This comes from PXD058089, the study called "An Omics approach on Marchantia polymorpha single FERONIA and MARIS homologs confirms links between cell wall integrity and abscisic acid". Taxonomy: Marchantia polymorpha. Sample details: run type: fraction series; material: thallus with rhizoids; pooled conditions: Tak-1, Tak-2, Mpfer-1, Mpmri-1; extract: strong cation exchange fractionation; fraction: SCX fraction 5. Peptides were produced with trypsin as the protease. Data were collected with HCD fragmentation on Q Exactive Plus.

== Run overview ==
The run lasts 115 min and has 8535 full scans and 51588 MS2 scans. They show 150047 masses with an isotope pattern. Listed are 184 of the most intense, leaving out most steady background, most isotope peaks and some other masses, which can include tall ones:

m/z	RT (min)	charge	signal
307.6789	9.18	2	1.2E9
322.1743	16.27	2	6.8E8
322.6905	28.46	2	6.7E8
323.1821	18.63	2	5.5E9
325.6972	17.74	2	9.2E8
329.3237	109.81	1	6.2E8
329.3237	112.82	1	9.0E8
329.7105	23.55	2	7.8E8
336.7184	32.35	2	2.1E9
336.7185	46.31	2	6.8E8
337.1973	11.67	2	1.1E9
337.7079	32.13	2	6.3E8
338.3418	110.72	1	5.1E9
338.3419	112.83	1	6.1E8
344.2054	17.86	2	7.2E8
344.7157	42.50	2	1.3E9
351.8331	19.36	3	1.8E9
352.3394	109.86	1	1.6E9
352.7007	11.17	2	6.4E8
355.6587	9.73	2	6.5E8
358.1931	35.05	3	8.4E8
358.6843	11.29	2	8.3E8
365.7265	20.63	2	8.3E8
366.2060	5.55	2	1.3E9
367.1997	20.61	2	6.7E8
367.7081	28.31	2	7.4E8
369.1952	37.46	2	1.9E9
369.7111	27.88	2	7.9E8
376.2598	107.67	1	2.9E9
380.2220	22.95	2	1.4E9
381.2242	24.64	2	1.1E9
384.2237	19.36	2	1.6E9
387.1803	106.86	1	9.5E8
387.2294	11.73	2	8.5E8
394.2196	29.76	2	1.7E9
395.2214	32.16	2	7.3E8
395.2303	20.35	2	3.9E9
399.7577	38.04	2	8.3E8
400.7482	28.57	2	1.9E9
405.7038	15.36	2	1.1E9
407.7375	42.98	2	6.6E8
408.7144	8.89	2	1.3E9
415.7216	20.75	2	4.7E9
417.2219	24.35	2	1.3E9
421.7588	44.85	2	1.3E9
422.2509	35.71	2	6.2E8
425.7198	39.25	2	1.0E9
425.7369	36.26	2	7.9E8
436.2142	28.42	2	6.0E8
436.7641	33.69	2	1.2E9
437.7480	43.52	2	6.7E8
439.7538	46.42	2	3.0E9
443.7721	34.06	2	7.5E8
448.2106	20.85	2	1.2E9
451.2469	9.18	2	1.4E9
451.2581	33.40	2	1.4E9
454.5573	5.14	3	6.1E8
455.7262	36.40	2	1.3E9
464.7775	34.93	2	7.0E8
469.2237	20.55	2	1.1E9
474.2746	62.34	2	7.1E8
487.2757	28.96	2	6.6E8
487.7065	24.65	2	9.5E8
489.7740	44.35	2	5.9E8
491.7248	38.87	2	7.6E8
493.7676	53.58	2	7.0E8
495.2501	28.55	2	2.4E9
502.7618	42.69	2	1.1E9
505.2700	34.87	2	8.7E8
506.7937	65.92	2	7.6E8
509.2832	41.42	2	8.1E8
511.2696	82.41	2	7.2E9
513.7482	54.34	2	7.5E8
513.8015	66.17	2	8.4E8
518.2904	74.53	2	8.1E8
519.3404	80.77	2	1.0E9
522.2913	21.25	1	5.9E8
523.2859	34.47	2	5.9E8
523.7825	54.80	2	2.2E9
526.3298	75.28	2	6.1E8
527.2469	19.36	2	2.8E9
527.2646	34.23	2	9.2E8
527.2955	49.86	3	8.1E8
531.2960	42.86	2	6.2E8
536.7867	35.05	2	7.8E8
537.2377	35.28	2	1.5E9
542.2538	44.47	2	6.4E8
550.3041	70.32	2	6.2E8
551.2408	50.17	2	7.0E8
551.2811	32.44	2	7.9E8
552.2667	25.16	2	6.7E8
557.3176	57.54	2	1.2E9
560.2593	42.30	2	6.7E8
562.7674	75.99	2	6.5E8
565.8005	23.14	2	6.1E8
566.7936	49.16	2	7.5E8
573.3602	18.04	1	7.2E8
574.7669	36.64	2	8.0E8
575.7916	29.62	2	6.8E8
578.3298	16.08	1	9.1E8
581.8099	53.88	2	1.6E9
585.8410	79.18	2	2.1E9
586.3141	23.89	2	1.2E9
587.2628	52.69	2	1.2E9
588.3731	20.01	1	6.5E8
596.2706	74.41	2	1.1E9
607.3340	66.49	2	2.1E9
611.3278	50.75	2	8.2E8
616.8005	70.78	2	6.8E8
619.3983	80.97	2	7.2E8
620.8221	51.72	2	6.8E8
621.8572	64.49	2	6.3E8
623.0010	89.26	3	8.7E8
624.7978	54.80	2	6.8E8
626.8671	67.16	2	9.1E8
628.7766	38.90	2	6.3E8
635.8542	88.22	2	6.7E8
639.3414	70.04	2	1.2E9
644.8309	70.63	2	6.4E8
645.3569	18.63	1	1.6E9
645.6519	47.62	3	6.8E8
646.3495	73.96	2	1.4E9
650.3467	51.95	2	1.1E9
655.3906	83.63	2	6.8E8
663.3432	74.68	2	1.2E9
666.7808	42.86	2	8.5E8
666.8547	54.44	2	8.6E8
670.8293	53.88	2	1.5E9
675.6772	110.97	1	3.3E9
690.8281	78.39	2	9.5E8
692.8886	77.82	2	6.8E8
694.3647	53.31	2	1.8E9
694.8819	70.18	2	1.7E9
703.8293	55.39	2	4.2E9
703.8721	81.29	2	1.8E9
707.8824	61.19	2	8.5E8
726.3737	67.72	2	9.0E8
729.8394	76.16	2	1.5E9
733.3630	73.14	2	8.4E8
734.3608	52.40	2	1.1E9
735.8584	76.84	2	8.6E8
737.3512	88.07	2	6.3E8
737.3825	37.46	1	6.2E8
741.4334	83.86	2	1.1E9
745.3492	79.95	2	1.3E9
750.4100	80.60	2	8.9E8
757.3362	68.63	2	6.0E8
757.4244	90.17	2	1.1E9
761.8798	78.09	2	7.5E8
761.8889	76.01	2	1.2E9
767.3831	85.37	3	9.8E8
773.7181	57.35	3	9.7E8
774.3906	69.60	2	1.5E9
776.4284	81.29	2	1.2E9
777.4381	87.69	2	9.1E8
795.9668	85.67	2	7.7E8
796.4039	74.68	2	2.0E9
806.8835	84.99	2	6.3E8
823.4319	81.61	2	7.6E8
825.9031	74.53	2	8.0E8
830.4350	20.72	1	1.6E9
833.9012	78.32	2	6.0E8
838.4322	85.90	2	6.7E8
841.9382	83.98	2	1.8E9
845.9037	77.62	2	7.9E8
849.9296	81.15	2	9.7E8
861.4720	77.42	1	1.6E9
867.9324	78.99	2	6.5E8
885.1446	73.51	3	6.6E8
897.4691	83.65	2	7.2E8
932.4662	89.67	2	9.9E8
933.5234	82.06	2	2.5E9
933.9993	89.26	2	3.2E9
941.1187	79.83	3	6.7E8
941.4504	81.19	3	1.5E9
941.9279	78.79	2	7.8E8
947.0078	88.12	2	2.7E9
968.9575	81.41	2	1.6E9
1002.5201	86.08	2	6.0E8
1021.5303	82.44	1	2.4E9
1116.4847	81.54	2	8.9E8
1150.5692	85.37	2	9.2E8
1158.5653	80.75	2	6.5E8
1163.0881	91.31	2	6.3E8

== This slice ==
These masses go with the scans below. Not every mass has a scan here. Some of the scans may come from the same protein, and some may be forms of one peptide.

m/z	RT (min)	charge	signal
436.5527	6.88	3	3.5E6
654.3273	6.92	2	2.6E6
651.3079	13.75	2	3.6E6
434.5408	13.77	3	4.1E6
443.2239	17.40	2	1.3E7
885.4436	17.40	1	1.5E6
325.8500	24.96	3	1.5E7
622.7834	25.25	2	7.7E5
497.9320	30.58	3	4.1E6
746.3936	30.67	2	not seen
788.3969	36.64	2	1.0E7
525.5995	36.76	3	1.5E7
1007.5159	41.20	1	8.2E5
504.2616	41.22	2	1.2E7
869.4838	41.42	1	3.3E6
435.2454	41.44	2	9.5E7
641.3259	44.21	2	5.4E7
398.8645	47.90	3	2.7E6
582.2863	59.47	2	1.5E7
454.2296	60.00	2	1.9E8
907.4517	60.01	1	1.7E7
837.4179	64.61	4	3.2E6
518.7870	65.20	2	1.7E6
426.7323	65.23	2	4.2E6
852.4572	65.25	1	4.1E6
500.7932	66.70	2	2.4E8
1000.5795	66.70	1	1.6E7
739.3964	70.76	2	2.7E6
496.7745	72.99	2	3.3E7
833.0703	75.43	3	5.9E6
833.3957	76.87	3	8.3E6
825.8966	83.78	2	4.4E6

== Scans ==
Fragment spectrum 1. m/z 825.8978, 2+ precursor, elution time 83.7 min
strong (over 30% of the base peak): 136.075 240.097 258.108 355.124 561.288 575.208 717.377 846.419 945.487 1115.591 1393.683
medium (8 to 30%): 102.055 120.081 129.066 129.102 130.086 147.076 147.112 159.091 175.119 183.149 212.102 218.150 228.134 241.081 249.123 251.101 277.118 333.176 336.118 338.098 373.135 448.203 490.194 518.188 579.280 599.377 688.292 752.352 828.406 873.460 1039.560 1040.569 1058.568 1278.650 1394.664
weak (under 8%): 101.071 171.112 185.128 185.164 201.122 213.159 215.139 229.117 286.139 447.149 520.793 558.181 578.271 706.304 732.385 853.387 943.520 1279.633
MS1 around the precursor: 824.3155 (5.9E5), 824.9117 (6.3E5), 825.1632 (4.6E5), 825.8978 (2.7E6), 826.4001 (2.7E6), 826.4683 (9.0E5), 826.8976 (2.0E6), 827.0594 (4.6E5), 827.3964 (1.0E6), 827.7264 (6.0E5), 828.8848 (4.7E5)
Match: EQDYGLVEGVLDDAK
Probability correct: 0.99
Fragment assignments: 101.071: Q immonium; 102.055: a1; 129.102: y1-H2O; 130.086: y1-NH3; 136.075: Y immonium; 147.112: y1; 171.112: int(GL); 185.164: int(LV-CO); 201.122: y2-NH3; 213.159: int(LV); 218.150: y2; 229.117: int(VE); 240.097: b2-H2O; 241.081: b2-NH3; 258.108: b2; 286.139: int(VEG); 333.176: y3; 336.118: int(DYG); 355.124: b3-H2O; 373.135: b3; 448.203: y4; 518.188: b4-H2O; 561.288: y5; 575.208: b5-H2O; 688.292: b6-H2O; 706.304: b6; 717.377: y7; 828.406: y8-H2O; 846.419: y8; 945.487: y9; 1040.569: y10-H2O; 1058.568: y10; 1115.591: y11; 1278.650: y12; 1393.683: y13

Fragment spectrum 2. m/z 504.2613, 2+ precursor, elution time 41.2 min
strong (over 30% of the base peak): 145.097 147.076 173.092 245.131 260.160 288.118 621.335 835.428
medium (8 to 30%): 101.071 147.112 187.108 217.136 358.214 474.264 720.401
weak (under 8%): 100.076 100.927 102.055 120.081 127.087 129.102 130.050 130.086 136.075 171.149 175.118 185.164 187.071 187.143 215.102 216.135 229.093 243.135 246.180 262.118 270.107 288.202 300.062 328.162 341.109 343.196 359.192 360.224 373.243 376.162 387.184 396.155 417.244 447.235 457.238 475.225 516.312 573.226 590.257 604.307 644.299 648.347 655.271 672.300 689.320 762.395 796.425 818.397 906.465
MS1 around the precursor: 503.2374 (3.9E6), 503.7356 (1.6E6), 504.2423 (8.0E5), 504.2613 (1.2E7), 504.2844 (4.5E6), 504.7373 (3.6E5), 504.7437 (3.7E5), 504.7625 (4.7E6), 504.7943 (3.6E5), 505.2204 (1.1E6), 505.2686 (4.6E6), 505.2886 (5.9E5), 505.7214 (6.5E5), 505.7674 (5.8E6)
Match: TADVFNNVK
Probability correct: 0.99
Fragment assignments: 120.081: F immonium; 129.102: y1-H2O; 130.086: y1-NH3; 145.097: a2; 147.112: y1; 173.092: b2; 187.071: int(AD); 187.108: int(DV-CO); 215.102: int(DV); 229.093: int(NN); 246.180: y2; 262.118: int(FN); 270.107: b3-H2O; 288.118: b3; 328.162: int(NNV); 343.196: y3-NH3; 359.192: a4; 360.224: y3; 376.162: int(FNN); 387.184: b4; 457.238: y4-NH3; 474.264: y4; 475.225: int(VFNN); 604.307: y5-NH3; 621.335: y5; 720.401: y6; 818.397: y7-NH3; 835.428: y7; 906.465: y8

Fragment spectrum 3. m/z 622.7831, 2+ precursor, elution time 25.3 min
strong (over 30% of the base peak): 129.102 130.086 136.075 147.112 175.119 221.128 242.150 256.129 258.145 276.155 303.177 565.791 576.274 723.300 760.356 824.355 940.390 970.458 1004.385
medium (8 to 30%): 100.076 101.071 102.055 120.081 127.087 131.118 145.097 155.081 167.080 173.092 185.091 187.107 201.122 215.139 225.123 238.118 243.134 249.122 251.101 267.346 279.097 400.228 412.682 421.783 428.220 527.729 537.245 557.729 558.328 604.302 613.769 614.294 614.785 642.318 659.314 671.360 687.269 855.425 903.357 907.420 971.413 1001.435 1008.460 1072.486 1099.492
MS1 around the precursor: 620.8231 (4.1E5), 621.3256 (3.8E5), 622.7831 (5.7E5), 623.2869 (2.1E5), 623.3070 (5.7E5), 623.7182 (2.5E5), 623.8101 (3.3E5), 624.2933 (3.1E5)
Match: ATTFTM[+15.9949]GTDQR
Probability correct: 0.95
Fragment assignments: 101.071: Q immonium; 120.081: F immonium; 145.097: a2; 155.081: b2-H2O; 173.092: b2; 175.119: y1; 256.129: b3-H2O; 303.177: y2; 412.682: y7++; 527.729: y9-H2O++; 576.274: y5; 613.769: p-H2O++; 659.314: y6-CH4SO; 723.300: y6; 760.356: y7-CH4SO; 824.355: y7; 907.420: y8-CH4SO; 971.413: y8

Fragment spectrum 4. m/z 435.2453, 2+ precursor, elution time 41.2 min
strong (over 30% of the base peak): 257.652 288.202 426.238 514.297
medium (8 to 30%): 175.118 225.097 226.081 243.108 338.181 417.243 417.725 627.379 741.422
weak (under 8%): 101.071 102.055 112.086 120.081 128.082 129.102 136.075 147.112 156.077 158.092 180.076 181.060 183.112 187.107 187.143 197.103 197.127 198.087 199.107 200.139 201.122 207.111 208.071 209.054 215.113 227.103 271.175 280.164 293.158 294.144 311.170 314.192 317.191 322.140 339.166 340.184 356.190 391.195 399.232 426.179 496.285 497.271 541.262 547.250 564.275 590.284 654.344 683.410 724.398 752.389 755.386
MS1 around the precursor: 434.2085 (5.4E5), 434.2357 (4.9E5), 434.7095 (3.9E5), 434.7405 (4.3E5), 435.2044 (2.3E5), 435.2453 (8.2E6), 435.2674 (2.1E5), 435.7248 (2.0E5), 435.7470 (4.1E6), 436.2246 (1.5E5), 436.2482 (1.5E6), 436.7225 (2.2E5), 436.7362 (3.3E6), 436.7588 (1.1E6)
Match: QNLPEIR
Probability correct: 0.99
Fragment assignments: 101.071: a1; 102.055: E immonium; 112.086: R-NH3 immonium; 158.092: y1-NH3; 175.118: y1; 199.107: int(PE-CO); 215.113: a2; 225.097: b2-H2O; 226.081: b2-NH3; 227.103: int(PE); 243.108: b2; 257.652: y4++; 271.175: y2-NH3; 288.202: y2; 314.192: y5++; 338.181: b3-H2O; 339.166: b3-NH3; 340.184: int(LPE); 356.190: b3; 399.232: y3-H2O; 417.243: y3; 426.238: p-H2O++; 496.285: y4-H2O; 497.271: y4-NH3; 514.297: y4; 564.275: b5-H2O; 627.379: y5; 724.398: y6-NH3; 741.422: y6

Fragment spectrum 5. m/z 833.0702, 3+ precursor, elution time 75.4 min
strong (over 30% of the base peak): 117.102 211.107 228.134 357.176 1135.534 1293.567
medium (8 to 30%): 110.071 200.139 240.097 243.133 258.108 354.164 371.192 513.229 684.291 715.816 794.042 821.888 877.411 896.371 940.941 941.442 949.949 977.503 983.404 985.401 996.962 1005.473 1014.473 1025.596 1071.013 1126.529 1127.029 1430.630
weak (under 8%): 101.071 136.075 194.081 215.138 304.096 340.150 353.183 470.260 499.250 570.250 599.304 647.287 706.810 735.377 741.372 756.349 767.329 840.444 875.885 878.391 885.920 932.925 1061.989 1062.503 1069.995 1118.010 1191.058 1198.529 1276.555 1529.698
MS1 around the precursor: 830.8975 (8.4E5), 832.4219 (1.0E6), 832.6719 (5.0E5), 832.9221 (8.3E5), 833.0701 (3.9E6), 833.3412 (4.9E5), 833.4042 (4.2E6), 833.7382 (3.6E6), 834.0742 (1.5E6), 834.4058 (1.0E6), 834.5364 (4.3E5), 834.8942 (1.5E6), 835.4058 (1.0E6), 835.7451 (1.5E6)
Match: VQELEQQLVHPNVSPDNGHDEL
Probability correct: 0.99
Fragment assignments: 101.071: Q immonium; 110.071: H immonium; 200.139: a2; 211.107: b2-NH3; 228.134: b2; 240.097: int(QE-H2O); 243.133: y2-H2O; 258.108: int(QE); 340.150: b3-NH3; 353.183: int(QEL-H2O); 357.176: b3; 371.192: int(QEL); 470.260: b4; 499.250: int(LEQQ); 513.229: y4; 570.250: y5; 599.304: b5; 647.287: y12++; 684.291: y6; 706.810: y13-H2O++; 715.816: y13++; 756.349: y14-H2O++; 821.888: y15++; 877.411: y16-NH3++; 885.920: y16++; 896.371: y8; 940.941: y17-H2O++; 941.442: y17-NH3++; 949.949: y17++; 983.404: y9; 1005.473: y18-H2O++; 1014.473: y18++; 1062.503: y19-NH3++; 1071.013: y19++; 1126.529: y20-H2O++; 1127.029: y20-NH3++; 1135.534: y20++; 1191.058: y21-NH3++; 1293.567: y12; 1430.630: y13; 1529.698: y14

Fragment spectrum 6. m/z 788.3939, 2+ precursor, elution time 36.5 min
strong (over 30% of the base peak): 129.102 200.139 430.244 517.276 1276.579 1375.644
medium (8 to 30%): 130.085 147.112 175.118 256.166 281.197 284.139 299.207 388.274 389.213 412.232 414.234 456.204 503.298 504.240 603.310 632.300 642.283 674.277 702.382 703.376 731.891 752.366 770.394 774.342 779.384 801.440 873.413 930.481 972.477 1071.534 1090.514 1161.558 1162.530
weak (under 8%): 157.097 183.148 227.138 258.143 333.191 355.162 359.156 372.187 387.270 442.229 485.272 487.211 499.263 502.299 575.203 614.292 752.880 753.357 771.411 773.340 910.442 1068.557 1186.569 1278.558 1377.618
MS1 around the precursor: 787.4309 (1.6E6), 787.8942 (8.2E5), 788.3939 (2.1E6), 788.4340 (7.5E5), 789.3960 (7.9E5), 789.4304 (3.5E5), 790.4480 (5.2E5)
Match: AKVDAC[+57.0215]EVVVDNQK isolated at M+1
Probability correct: 0.99
Fragment assignments: 129.102: y1-H2O; 130.085: y1-NH3; 147.112: y1; 200.139: b2; 258.143: y2-NH3; 281.197: b3-H2O; 299.207: b3; 372.187: y3-NH3; 389.213: y3; 414.234: b4; 485.272: b5; 487.211: y4-NH3; 504.240: y4; 603.310: y5; 702.382: y6; 752.366: y13++; 774.342: b7; 779.384: p-NH3++; 801.440: y7; 873.413: b8; 930.481: y8; 972.477: b9; 1071.534: b10; 1090.514: y9; 1161.558: y10; 1186.569: b11; 1276.579: y11; 1375.644: y12

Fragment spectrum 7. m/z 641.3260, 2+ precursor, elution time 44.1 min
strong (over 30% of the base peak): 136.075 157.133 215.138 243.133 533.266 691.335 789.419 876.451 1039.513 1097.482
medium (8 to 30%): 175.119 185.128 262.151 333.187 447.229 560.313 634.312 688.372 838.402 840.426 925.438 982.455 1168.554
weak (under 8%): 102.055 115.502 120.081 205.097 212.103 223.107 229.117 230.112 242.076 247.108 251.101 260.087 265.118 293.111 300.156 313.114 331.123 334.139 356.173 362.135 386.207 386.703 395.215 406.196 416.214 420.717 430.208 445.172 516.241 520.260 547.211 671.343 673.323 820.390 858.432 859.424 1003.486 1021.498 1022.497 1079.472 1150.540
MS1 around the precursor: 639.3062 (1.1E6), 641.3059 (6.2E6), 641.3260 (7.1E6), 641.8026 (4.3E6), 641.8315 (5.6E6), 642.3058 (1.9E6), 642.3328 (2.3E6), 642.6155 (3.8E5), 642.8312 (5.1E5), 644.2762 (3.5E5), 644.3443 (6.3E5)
Match: IEYSTQLNASR
Probability correct: 0.99
Fragment assignments: 102.055: E immonium; 136.075: Y immonium; 175.119: y1; 212.103: int(TQ-H2O); 215.138: a2; 223.107: int(YS-CO); 230.112: int(TQ); 243.133: b2; 251.101: int(YS); 262.151: y2; 265.118: int(EY-CO); 293.111: int(EY); 333.187: y3; 386.207: y7-H2O++; 386.703: y7-NH3++; 395.215: y7++; 406.196: b3; 447.229: y4; 520.260: y9++; 560.313: y5; 671.343: y6-NH3; 688.372: y6; 789.419: y7; 858.432: y8-H2O; 859.424: y8-NH3; 876.451: y8; 1021.498: y9-H2O; 1039.513: y9; 1150.540: y10-H2O; 1168.554: y10
Probable second peptide in the scan: ALDGSFGTPSSSR/2 at m/z 641.31, with 185.128: b2; 300.156: b3; 533.266: y5; 634.312: y6; 691.335: y7; 838.402: y8; 925.438: y9; 982.455: y10; 1097.482: y11

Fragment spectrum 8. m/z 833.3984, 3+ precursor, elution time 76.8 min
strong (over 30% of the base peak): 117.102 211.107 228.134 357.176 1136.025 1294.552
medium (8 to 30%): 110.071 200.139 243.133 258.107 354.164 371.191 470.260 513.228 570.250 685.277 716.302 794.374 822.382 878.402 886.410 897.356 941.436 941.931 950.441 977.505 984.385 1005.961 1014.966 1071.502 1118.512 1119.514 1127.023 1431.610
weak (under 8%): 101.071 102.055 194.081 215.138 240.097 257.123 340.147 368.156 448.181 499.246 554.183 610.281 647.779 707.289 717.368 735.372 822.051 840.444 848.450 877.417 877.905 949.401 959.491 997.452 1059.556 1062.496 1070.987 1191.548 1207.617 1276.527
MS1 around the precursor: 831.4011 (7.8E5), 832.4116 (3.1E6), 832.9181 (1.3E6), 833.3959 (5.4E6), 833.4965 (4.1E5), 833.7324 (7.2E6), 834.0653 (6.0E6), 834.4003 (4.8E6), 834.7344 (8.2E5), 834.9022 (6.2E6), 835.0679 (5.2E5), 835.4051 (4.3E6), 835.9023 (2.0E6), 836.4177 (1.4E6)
Compared with scan 5, this peptide measures about 0.98 Da heavier. Shared peaks include scan 5's b2, b3, b4, y4 and y5. Moved by the same mass, divided by the ion's charge: scan 5's y6 to 685.277, y8 to 897.356, y9 to 984.385, y12 to 1294.552, y12++ to 647.779.
Match: VQELEQQLVHPNVSPDN[+0.9840]GHDEL
Probability correct: 0.99
Fragment assignments: 101.071: Q immonium; 102.055: E immonium; 110.071: H immonium; 200.139: a2; 211.107: b2-NH3; 228.134: b2; 240.097: int(QE-H2O); 243.133: y2-H2O; 257.123: int(QQ); 258.107: int(QE); 340.147: b3-NH3; 357.176: b3; 371.191: int(QEL); 470.260: b4; 499.246: int(LEQQ); 513.228: y4; 570.250: y5; 610.281: int(PNVSPD); 647.779: y12++; 685.277: y6; 716.302: y13++; 822.382: y15++; 877.905: y16-NH3++; 878.402: y16-NH3++ 13C; 886.410: y16++; 897.356: y8; 941.436: y17-H2O++; 941.931: y17-NH3++; 950.441: y17++; 984.385: y9; 1005.961: y18-H2O++; 1014.966: y18++; 1062.496: y19-H2O++; 1071.502: y19++; 1119.514: b20++; 1127.023: y20-H2O++; 1136.025: y20++; 1191.548: y21-NH3++; 1294.552: y12; 1431.610: y13

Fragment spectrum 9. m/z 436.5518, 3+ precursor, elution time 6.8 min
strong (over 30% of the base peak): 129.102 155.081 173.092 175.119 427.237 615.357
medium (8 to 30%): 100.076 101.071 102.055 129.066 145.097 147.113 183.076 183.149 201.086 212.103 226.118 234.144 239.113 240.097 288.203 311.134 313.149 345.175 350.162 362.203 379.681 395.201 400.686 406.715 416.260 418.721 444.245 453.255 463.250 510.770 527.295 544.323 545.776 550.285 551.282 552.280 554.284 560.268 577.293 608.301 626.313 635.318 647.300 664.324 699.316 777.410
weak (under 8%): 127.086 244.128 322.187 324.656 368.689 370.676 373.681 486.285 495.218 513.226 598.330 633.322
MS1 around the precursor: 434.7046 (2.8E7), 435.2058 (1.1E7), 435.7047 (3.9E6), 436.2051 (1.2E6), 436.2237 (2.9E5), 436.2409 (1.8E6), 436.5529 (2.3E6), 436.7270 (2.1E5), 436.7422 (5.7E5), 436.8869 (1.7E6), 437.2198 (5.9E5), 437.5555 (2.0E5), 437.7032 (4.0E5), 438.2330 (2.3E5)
Match: EASDKLSNTQSK
Probability correct: 0.99
Fragment assignments: 101.071: Q immonium; 102.055: a1; 129.102: y1-H2O; 147.113: y1; 173.092: a2; 183.076: b2-H2O; 201.086: b2; 234.144: y2; 345.175: y3-NH3; 362.203: y3; 444.245: y8-H2O++; 453.255: y8++; 463.250: y4; 510.770: y9++; 513.226: b5-H2O; 545.776: y10-NH3++; 554.284: y10++; 560.268: y5-NH3; 577.293: y5; 626.313: b6-H2O; 647.300: y6-NH3; 664.324: y6; 777.410: y7

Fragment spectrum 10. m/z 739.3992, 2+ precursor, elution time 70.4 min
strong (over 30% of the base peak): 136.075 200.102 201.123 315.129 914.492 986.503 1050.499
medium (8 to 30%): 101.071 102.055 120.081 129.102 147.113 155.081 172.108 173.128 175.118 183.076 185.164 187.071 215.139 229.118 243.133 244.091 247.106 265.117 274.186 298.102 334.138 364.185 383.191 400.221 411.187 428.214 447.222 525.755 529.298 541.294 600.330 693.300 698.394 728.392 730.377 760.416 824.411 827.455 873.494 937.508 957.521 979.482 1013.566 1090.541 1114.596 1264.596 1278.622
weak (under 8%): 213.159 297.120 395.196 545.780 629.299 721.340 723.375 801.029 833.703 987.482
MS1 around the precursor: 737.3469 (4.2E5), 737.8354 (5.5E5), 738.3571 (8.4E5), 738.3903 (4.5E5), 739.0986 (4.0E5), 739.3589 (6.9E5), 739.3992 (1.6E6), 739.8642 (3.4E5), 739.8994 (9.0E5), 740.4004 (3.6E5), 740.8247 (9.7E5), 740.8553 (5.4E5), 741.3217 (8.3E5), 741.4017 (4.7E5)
Match: SLYTVSVQAPEGVK
Probability correct: 0.99
Fragment assignments: 101.071: Q immonium; 102.055: E immonium; 129.102: y1-H2O; 136.075: Y immonium; 147.113: y1; 173.128: a2; 201.123: b2; 364.185: b3; 383.191: int(PEGV); 447.222: b4-H2O; 529.298: y5; 600.330: y6; 728.392: y7; 827.455: y8; 914.492: y9; 1013.566: y10; 1114.596: y11
Probable second peptide in the scan: AQDLPFIQNM[+15.9949]ER/2 at m/z 739.36, with 175.118: y1; 200.102: b2; 315.129: b3; 428.214: b4; 693.300: y5; 1050.499: y8

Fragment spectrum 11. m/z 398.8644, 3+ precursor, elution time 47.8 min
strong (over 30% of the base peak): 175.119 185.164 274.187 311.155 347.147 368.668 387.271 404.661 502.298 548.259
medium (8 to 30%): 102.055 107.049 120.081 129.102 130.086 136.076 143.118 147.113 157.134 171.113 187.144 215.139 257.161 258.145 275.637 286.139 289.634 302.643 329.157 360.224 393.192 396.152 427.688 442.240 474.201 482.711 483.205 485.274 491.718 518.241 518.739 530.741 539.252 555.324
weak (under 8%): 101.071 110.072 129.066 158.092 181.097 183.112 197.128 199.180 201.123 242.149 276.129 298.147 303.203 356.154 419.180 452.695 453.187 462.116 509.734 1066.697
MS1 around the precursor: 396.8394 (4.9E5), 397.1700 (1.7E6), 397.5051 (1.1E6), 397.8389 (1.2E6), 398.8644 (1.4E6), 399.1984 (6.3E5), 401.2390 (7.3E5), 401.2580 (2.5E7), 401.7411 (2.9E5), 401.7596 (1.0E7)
Match: VLQAQDDLVR with a calcium ion in place of two protons (+37.947 Da); the site is not settled
Probability correct: 0.90
Fragment assignments: 101.071: Q immonium; 158.092: y1-NH3; 175.119: y1; 185.164: a2; 257.161: y2-NH3; 274.187: y2; 387.271: y3; 393.192: p-NH3+++; 427.688: y7++; 482.711: y8-H2O++; 483.205: y8-NH3++; 485.274: y4-NH3; 491.718: y8++; 502.298: y4; 539.252: y9-H2O++; 548.259: y9++

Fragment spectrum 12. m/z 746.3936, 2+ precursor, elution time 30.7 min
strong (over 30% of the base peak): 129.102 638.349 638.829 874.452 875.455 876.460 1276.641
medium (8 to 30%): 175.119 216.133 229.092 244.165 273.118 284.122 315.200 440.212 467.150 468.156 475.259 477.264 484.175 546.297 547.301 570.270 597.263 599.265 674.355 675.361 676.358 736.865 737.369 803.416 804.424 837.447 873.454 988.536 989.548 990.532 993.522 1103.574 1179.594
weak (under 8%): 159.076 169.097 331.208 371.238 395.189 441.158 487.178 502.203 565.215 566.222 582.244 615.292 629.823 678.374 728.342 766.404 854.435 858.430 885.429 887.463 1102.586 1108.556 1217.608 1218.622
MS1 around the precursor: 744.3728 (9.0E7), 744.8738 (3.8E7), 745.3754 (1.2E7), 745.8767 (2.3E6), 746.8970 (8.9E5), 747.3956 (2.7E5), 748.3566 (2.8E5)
Match: SKPADGVAQPPEAPK
Probability correct: 0.99
Fragment assignments: 129.102: y1-H2O; 216.133: b2; 244.165: y2; 284.122: int(PAD); 315.200: y3; 395.189: int(PPEA); 440.212: int(PADGV); 629.823: y13-H2O++; 638.349: y6; 638.829: y13++; 766.404: y7; 837.447: y8; 854.435: b9; 993.522: y10; 1108.556: y11; 1179.594: y12; 1276.641: y13

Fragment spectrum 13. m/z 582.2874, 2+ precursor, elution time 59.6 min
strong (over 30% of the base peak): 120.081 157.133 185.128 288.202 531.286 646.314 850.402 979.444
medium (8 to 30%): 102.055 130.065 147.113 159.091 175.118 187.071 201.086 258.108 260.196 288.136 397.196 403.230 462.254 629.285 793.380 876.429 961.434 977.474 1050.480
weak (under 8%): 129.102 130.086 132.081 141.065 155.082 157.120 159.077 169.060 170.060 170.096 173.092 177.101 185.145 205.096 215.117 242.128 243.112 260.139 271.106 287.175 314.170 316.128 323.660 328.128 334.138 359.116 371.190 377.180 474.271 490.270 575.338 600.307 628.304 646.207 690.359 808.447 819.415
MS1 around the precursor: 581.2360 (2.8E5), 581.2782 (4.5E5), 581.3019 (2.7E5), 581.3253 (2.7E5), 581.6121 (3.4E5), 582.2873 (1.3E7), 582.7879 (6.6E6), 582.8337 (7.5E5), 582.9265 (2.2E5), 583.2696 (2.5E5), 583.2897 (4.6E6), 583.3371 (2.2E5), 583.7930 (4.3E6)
Match: WTGEDISDIK
Probability correct: 0.90
Fragment assignments: 102.055: E immonium; 129.102: y1-H2O; 130.086: y1-NH3; 147.113: y1; 159.091: W immonium; 260.139: a2; 260.196: y2; 288.136: b2; 462.254: y4; 575.338: y5; 690.359: y6; 819.415: y7; 876.429: y8; 977.474: y9

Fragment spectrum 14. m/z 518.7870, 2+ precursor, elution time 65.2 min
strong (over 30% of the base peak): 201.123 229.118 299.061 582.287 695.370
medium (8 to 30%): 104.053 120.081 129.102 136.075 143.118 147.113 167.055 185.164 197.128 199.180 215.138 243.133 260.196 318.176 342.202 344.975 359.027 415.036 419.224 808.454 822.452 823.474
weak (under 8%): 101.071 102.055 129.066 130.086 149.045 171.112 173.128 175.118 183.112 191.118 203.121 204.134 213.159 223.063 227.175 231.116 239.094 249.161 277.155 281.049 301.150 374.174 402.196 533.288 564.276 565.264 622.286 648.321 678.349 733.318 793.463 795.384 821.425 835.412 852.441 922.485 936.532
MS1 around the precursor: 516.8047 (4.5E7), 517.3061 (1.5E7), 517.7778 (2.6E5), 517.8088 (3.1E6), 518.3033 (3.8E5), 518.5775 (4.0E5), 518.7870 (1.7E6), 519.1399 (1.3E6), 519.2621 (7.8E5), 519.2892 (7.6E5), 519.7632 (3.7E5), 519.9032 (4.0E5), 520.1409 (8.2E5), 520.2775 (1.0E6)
Match: DLLLYTNGK
Probability correct: 0.99
Fragment assignments: 129.102: y1-H2O; 130.086: y1-NH3; 136.075: Y immonium; 147.113: y1; 199.180: int(LL-CO); 201.123: a2; 204.134: y2; 227.175: int(LL); 229.118: b2; 249.161: int(LY-CO); 277.155: int(LY); 301.150: y3-NH3; 318.176: y3; 342.202: b3; 402.196: y4-NH3; 419.224: y4; 564.276: y5-H2O; 565.264: y5-NH3; 582.287: y5; 678.349: y6-NH3; 695.370: y6; 808.454: y7

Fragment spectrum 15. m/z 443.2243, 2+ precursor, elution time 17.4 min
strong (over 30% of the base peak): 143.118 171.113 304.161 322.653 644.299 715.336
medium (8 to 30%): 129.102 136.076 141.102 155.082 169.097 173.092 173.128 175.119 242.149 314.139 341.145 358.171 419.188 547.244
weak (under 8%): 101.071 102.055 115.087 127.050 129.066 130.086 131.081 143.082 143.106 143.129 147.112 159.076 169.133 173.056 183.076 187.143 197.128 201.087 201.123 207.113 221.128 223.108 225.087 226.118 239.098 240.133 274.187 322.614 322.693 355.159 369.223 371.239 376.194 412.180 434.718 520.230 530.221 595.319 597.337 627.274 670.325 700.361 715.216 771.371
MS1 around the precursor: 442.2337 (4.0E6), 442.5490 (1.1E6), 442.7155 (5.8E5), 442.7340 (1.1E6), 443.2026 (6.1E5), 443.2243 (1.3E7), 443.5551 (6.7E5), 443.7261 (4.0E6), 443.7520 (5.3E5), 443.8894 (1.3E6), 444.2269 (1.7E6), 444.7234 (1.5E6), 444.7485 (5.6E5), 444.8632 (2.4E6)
Match: GIAPQDER
Probability correct: 0.99
Fragment assignments: 101.071: Q immonium; 102.055: E immonium; 141.102: int(AP-CO); 143.118: a2; 169.097: int(AP); 171.113: b2; 175.119: y1; 226.118: int(PQ); 242.149: b3; 304.161: y2; 314.139: y5-NH3++; 322.653: y5++; 341.145: int(PQD); 358.171: y6++; 412.180: int(APQD); 419.188: y3; 530.221: y4-NH3; 547.244: y4; 627.274: y5-NH3; 644.299: y5; 715.336: y6

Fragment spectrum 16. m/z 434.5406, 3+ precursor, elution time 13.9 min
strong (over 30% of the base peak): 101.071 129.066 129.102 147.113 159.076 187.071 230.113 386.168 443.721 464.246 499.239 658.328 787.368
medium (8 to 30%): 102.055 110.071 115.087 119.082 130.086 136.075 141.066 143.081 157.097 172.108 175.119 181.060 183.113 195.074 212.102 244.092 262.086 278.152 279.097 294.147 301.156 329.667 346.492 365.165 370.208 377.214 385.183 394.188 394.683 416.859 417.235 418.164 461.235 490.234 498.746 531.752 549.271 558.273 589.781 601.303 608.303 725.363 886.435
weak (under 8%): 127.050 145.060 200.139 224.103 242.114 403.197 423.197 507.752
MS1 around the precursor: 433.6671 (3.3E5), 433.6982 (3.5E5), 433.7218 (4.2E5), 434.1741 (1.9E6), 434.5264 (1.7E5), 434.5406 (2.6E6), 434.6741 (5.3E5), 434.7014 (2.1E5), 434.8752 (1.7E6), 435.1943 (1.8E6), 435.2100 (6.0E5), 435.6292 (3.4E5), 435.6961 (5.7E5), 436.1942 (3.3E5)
Match: DATQVEGHSTTR
Probability correct: 0.99
Fragment assignments: 101.071: Q immonium; 102.055: E immonium; 110.071: H immonium; 159.076: a2; 175.119: y1; 187.071: b2; 212.102: int(TQ-H2O); 230.113: int(TQ); 301.156: y5++; 329.667: y6++; 377.214: y3; 385.183: y7-H2O++; 394.188: y7++; 423.197: int(VEGH); 443.721: y8++; 464.246: y4; 498.746: y9-H2O++; 499.239: y9-NH3++; 507.752: y9++; 549.271: y10-H2O++; 558.273: y10++; 601.303: y5; 658.328: y6; 787.368: y7; 886.435: y8

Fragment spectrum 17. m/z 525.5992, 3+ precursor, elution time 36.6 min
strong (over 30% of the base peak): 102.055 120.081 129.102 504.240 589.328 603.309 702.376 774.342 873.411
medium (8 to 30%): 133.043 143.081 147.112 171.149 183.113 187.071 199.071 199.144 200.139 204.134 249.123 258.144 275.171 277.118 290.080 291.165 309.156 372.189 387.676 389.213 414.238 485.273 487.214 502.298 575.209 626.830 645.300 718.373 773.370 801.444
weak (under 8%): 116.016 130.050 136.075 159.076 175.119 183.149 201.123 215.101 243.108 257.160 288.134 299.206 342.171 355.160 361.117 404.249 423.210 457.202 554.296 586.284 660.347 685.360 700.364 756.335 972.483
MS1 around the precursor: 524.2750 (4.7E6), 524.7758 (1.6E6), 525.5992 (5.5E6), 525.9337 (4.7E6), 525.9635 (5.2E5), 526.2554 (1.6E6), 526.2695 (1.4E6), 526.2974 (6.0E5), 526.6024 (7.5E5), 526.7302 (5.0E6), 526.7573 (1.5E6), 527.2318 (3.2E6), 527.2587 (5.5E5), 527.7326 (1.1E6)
Match: AKVDAC[+57.0215]EVVVDNQK
Probability correct: 0.99
Fragment assignments: 102.055: E immonium; 129.102: y1-H2O; 133.043: C(cam) immonium; 147.112: y1; 171.149: int(VV-CO); 183.113: b2-NH3; 199.144: int(VV); 200.139: b2; 215.101: int(VD); 243.108: int(NQ); 257.160: y2-H2O; 258.144: y2-NH3; 275.171: y2; 290.080: int(C[+57.0215]E); 299.206: b3; 361.117: int(AC[+57.0215]E); 372.189: y3-NH3; 387.676: b7++; 389.213: y3; 414.238: b4; 457.202: int(VDNQ); 485.273: b5; 487.214: y4-NH3; 504.240: y4; 586.284: y5-NH3; 603.309: y5; 645.300: b6; 702.376: y6; 756.335: b7-H2O; 774.342: b7; 801.444: y7; 873.411: b8; 972.483: b9
Probable second peptide in the scan: EGFEGQISGK/2 at m/z 526.26, with 187.071: b2; 204.134: y2; 291.165: y3; 404.249: y4; 589.328: y6; 718.373: y7

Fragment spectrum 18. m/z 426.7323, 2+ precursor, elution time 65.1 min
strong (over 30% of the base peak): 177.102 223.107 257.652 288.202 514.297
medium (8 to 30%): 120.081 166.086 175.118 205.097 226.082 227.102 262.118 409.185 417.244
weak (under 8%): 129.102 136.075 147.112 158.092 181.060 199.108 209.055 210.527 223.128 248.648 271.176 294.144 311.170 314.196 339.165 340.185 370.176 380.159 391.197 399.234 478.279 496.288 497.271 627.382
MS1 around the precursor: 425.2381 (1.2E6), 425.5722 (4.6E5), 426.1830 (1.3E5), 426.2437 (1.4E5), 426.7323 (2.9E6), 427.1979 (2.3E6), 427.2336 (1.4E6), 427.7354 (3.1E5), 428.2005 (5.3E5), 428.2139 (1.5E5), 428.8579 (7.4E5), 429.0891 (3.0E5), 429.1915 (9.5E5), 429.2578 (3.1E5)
Against scan 4, the neutral mass is about 17.03 Da lighter. The peaks in common include scan 4's y1, y2, y3, y4, y4++, y5 and y5++. Shifted by that mass: scan 4's b2 to 226.082, b3 to 339.165.
Match: [-17.0265]-QNLPEIR
Probability correct: 0.99
Fragment assignments: 158.092: y1-NH3; 175.118: y1; 199.108: int(PE-CO); 209.055: b2-NH3; 226.082: b2; 227.102: int(PE); 248.648: y4-H2O++; 257.652: y4++; 271.176: y2-NH3; 288.202: y2; 311.170: a3; 314.196: y5++; 339.165: b3; 340.185: int(LPE); 399.234: y3-H2O; 417.244: y3; 496.288: y4-H2O; 497.271: y4-NH3; 514.297: y4; 627.382: y5

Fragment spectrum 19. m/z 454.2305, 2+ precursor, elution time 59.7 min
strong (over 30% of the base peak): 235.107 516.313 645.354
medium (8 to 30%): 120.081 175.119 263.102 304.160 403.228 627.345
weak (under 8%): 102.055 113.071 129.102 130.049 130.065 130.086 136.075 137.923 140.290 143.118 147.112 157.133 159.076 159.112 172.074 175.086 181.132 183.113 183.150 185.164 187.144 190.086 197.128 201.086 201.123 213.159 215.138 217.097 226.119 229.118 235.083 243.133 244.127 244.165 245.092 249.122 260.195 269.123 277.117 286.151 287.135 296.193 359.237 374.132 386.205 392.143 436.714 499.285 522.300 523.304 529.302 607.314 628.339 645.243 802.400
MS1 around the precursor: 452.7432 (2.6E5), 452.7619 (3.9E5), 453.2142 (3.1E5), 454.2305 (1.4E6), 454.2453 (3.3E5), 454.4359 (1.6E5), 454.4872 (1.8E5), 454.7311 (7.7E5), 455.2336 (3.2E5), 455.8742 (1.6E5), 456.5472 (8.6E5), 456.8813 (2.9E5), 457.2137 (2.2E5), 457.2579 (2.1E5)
Match: DFELVER
Probability correct: 0.99
Fragment assignments: 102.055: E immonium; 120.081: F immonium; 175.119: y1; 185.164: int(LV-CO); 201.123: int(VE-CO); 213.159: int(LV); 215.138: int(EL-CO); 229.118: int(VE); 235.107: a2; 243.133: int(EL); 245.092: b2-H2O; 249.122: int(FE-CO); 263.102: b2; 277.117: int(FE); 286.151: y2-H2O; 287.135: y2-NH3; 304.160: y2; 374.132: b3-H2O; 386.205: y3-NH3; 392.143: b3; 403.228: y3; 499.285: y4-NH3; 516.313: y4; 627.345: y5-H2O; 645.354: y5

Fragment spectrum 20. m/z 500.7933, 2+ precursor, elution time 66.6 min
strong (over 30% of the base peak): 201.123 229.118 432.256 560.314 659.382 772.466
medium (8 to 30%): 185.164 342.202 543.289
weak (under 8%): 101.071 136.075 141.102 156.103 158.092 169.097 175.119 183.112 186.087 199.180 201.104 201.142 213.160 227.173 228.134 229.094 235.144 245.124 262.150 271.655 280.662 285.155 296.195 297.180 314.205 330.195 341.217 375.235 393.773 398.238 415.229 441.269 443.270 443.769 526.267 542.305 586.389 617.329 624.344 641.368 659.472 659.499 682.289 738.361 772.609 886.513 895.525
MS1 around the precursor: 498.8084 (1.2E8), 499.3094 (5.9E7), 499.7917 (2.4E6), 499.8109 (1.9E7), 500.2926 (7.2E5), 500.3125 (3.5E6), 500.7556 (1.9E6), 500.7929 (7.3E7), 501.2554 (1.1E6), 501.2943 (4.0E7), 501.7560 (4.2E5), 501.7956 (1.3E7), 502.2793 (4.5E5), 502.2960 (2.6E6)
Match: DLIVQGLSR
Probability correct: 0.99
Fragment assignments: 101.071: Q immonium; 158.092: y1-NH3; 175.119: y1; 185.164: int(IV-CO); 186.087: int(QG); 199.180: int(LI-CO); 201.123: a2; 213.160: int(IV); 227.173: int(LI); 228.134: int(VQ); 229.118: b2; 245.124: y2-NH3; 262.150: y2; 271.655: y5-H2O++; 280.662: y5++; 285.155: int(VQG); 314.205: a3; 330.195: y6++; 341.217: int(IVQ); 342.202: b3; 375.235: y3; 398.238: int(IVQG); 415.229: y4-NH3; 432.256: y4; 441.269: b4; 542.305: y5-H2O; 543.289: y5-NH3; 560.314: y5; 641.368: y6-H2O; 659.382: y6; 772.466: y7

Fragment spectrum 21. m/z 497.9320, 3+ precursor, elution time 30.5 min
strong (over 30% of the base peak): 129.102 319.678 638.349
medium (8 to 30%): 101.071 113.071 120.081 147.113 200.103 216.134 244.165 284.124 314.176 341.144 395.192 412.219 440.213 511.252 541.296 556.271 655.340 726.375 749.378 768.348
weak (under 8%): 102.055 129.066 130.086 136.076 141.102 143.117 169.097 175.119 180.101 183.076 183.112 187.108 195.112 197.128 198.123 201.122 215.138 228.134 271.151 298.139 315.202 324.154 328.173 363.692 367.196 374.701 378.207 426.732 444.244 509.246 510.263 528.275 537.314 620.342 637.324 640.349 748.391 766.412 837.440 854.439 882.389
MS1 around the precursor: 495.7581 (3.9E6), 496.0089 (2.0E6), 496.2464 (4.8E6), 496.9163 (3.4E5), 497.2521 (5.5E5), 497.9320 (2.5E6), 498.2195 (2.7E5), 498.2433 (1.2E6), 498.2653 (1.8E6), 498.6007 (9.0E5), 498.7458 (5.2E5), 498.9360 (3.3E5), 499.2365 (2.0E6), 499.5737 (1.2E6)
Same neutral mass as scan 12, in a different charge state and at about the same time. Shared peaks include that scan's b2, b9, y2, y3, y6, y7 and y8.
Match: SKPADGVAQPPEAPK
Probability correct: 0.99
Fragment assignments: 101.071: Q immonium; 102.055: E immonium; 129.102: y1-H2O; 130.086: y1-NH3; 141.102: int(PA-CO); 147.113: y1; 169.097: int(PA); 195.112: int(PP); 198.123: b2-H2O; 200.103: int(AQ); 216.134: b2; 228.134: int(GVA); 244.165: y2; 271.151: y5++; 284.124: int(PAD); 298.139: int(PEA); 315.202: y3; 319.678: y6++; 324.154: int(PPE); 328.173: b7++; 341.144: int(PADG); 363.692: b8++; 367.196: b4-NH3; 374.701: y7-H2O++; 395.192: int(PPEA); 412.219: int(KPAD); 440.213: int(PADGV); 444.244: y4; 511.252: int(PADGVA); 528.275: a6; 541.296: y5; 556.271: b6; 620.342: y6-H2O; 637.324: b7-H2O; 638.349: y6; 655.340: b7; 726.375: b8; 748.391: y7-H2O; 749.378: y7-NH3; 766.412: y7; 837.440: y8; 854.439: b9

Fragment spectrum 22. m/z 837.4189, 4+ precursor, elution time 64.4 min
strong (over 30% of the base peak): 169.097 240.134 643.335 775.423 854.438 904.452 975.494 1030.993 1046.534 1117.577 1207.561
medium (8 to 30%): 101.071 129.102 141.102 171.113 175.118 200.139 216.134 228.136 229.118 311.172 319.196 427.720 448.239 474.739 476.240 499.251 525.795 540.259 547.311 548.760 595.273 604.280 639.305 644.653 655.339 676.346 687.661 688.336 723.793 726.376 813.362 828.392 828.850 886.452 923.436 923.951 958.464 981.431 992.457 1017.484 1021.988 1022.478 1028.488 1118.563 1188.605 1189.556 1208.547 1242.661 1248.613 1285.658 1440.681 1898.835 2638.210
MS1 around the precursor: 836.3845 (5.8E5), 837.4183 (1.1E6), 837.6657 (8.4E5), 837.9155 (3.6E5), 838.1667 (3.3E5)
Match: SKPADGVAQPPEAPKADADSQPAAAAEVEVETAK isolated at M+1
Probability correct: 0.99
Fragment assignments: 101.071: Q immonium; 129.102: y1-H2O; 141.102: int(PA-CO); 169.097: int(PA); 171.113: int(VA); 200.139: y2-H2O; 216.134: b2; 228.136: int(GVA); 229.118: int(EV); 240.134: int(PAA); 311.172: int(PAAA); 319.196: y3; 427.720: b9++; 448.239: y4; 476.240: b10++; 499.251: b5; 547.311: y5; 643.335: y13++; 655.339: b7; 676.346: y6; 687.661: b21+++; 726.376: b8; 775.423: y7; 854.438: b9; 886.452: y8-H2O; 904.452: y8; 923.436: b19++; 958.464: y9-NH3; 975.494: y9; 1021.988: b21-H2O++; 1022.478: b21-NH3++; 1030.993: b21++; 1046.534: y10; 1117.577: y11; 1188.605: y12; 1189.556: y24-NH3++; 1248.613: b13; 1285.658: y13; 1440.681: b30-H2O++

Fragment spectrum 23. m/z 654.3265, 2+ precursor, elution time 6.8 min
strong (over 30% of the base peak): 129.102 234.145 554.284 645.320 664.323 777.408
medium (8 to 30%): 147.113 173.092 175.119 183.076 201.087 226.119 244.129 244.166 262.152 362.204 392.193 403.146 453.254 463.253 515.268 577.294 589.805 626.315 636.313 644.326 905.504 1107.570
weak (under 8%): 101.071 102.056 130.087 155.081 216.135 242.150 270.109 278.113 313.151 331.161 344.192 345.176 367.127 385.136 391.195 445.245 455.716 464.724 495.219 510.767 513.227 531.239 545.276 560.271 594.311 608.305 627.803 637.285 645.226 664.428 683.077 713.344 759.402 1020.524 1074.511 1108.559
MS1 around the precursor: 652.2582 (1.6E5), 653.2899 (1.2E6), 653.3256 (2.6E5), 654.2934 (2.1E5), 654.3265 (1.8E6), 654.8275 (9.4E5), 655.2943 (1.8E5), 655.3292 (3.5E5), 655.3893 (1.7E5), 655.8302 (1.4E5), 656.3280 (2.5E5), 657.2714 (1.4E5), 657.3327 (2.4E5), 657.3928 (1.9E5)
Same neutral mass as scan 9, in a different charge state and at about the same time. The peaks in common include scan 9's y3, y4, y5, y6, y7, y8++, y9++ and y10++.
Match: EASDKLSNTQSK
Probability correct: 0.99
Fragment assignments: 101.071: Q immonium; 102.056: a1; 129.102: y1-H2O; 130.087: y1-NH3; 147.113: y1; 173.092: a2; 183.076: b2-H2O; 201.087: b2; 216.135: y2-H2O; 234.145: y2; 244.129: int(DK); 270.109: b3-H2O; 313.151: int(SDK-H2O); 331.161: int(SDK); 344.192: y3-H2O; 345.176: y3-NH3; 362.204: y3; 385.136: b4-H2O; 403.146: b4; 445.245: y4-H2O; 453.254: y8++; 463.253: y4; 464.724: b9-H2O++; 510.767: y9++; 513.227: b5-H2O; 531.239: b5; 545.276: y10-H2O++; 554.284: y10++; 560.271: y5-NH3; 577.294: y5; 589.805: y11++; 626.315: b6-H2O; 644.326: b6; 645.320: p-H2O++; 664.323: y6; 713.344: b7-H2O; 759.402: y7-H2O; 777.408: y7; 905.504: y8; 1020.524: y9; 1074.511: b10; 1107.570: y10

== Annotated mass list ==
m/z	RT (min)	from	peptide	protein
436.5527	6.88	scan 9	EASDKLSNTQSK	Glucosidase 2 subunit beta (A0AAF6BWG9)
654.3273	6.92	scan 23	EASDKLSNTQSK	Glucosidase 2 subunit beta (A0AAF6BWG9)
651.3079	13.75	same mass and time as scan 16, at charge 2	DATQVEGHSTTR	Glucosidase 2 subunit beta (A0AAF6BWG9)
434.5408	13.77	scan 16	DATQVEGHSTTR	Glucosidase 2 subunit beta (A0AAF6BWG9)
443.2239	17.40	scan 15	GIAPQDER	Glucosidase 2 subunit beta (A0AAF6BWG9)
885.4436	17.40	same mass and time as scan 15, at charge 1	GIAPQDER	Glucosidase 2 subunit beta (A0AAF6BWG9)
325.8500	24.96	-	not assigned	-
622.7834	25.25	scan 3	ATTFTM[+15.9949]GTDQR	AAA+ ATPase domain-containing protein (A0A176VDQ0)
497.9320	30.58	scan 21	SKPADGVAQPPEAPK	AAA+ ATPase domain-containing protein (A0A176VDQ0)
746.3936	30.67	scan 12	SKPADGVAQPPEAPK	AAA+ ATPase domain-containing protein (A0A176VDQ0)
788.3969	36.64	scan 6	AKVDAC[+57.0215]EVVVDNQK isolated at M+1	V-type proton ATPase subunit E (A0A176VF51)
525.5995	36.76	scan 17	AKVDAC[+57.0215]EVVVDNQK	V-type proton ATPase subunit E (A0A176VF51)
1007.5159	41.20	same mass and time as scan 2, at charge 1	TADVFNNVK	AAA+ ATPase domain-containing protein (A0A176VDQ0)
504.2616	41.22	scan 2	TADVFNNVK	AAA+ ATPase domain-containing protein (A0A176VDQ0)
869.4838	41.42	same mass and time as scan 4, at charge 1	QNLPEIR	V-type proton ATPase subunit E (A0A176VF51)
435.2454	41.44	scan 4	QNLPEIR	V-type proton ATPase subunit E (A0A176VF51)
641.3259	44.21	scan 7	IEYSTQLNASR	V-type proton ATPase subunit E (A0A176VF51)
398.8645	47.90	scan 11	VLQAQDDLVR + a calcium ion in place of two protons (+37.947 Da) (site open)	V-type proton ATPase subunit E (A0A176VF51)
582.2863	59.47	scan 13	WTGEDISDIK	Glucosidase 2 subunit beta (A0AAF6BWG9)
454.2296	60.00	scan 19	DFELVER	V-type proton ATPase subunit E (A0A176VF51)
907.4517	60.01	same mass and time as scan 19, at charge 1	DFELVER	V-type proton ATPase subunit E (A0A176VF51)
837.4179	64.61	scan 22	SKPADGVAQPPEAPKADADSQPAAAAEVEVETAK isolated at M+1	AAA+ ATPase domain-containing protein (A0A176VDQ0)
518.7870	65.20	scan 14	DLLLYTNGK	AAA+ ATPase domain-containing protein (A0A176VDQ0)
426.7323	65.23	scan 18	[-17.0265]-QNLPEIR	V-type proton ATPase subunit E (A0A176VF51)
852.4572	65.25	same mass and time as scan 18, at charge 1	[-17.0265]-QNLPEIR	V-type proton ATPase subunit E (A0A176VF51)
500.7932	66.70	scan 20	DLIVQGLSR	V-type proton ATPase subunit E (A0A176VF51)
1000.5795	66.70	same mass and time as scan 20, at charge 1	DLIVQGLSR	V-type proton ATPase subunit E (A0A176VF51)
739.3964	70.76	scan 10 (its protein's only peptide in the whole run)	SLYTVSVQAPEGVK	Uncharacterized protein (A0A176WKU8) (rests on one peptide)
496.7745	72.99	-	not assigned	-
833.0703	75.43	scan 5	VQELEQQLVHPNVSPDNGHDEL	Glucosidase 2 subunit beta (A0AAF6BWG9)
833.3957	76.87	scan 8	VQELEQQLVHPNVSPDN[+0.9840]GHDEL	Glucosidase 2 subunit beta (A0AAF6BWG9)
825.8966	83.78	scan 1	EQDYGLVEGVLDDAK	a variant or close relative of V-type proton ATPase subunit E (A0A176VF51)

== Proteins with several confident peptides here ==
- Scans 1, 4, 6, 7, 11, 17, 18, 19 and 20: 7 peptides of V-type proton ATPase subunit E (AXG93_2742s1030, A0A176VF51) or of its close relatives.
- Scans 2, 3, 12, 14, 21 and 22: 5 peptides of AAA+ ATPase domain-containing protein (AXG93_2376s1000, A0A176VDQ0). These scans cover residues 353-372, 435-443 and 739-772 of its 914 residues.
- Scans 5, 8, 9, 13, 15, 16 and 23: 5 peptides of Glucosidase 2 subunit beta (Mp_7g05650, A0AAF6BWG9). These scans cover residues 41-48, 297-306, 406-417, 459-470 and 538-559 of its 559 residues.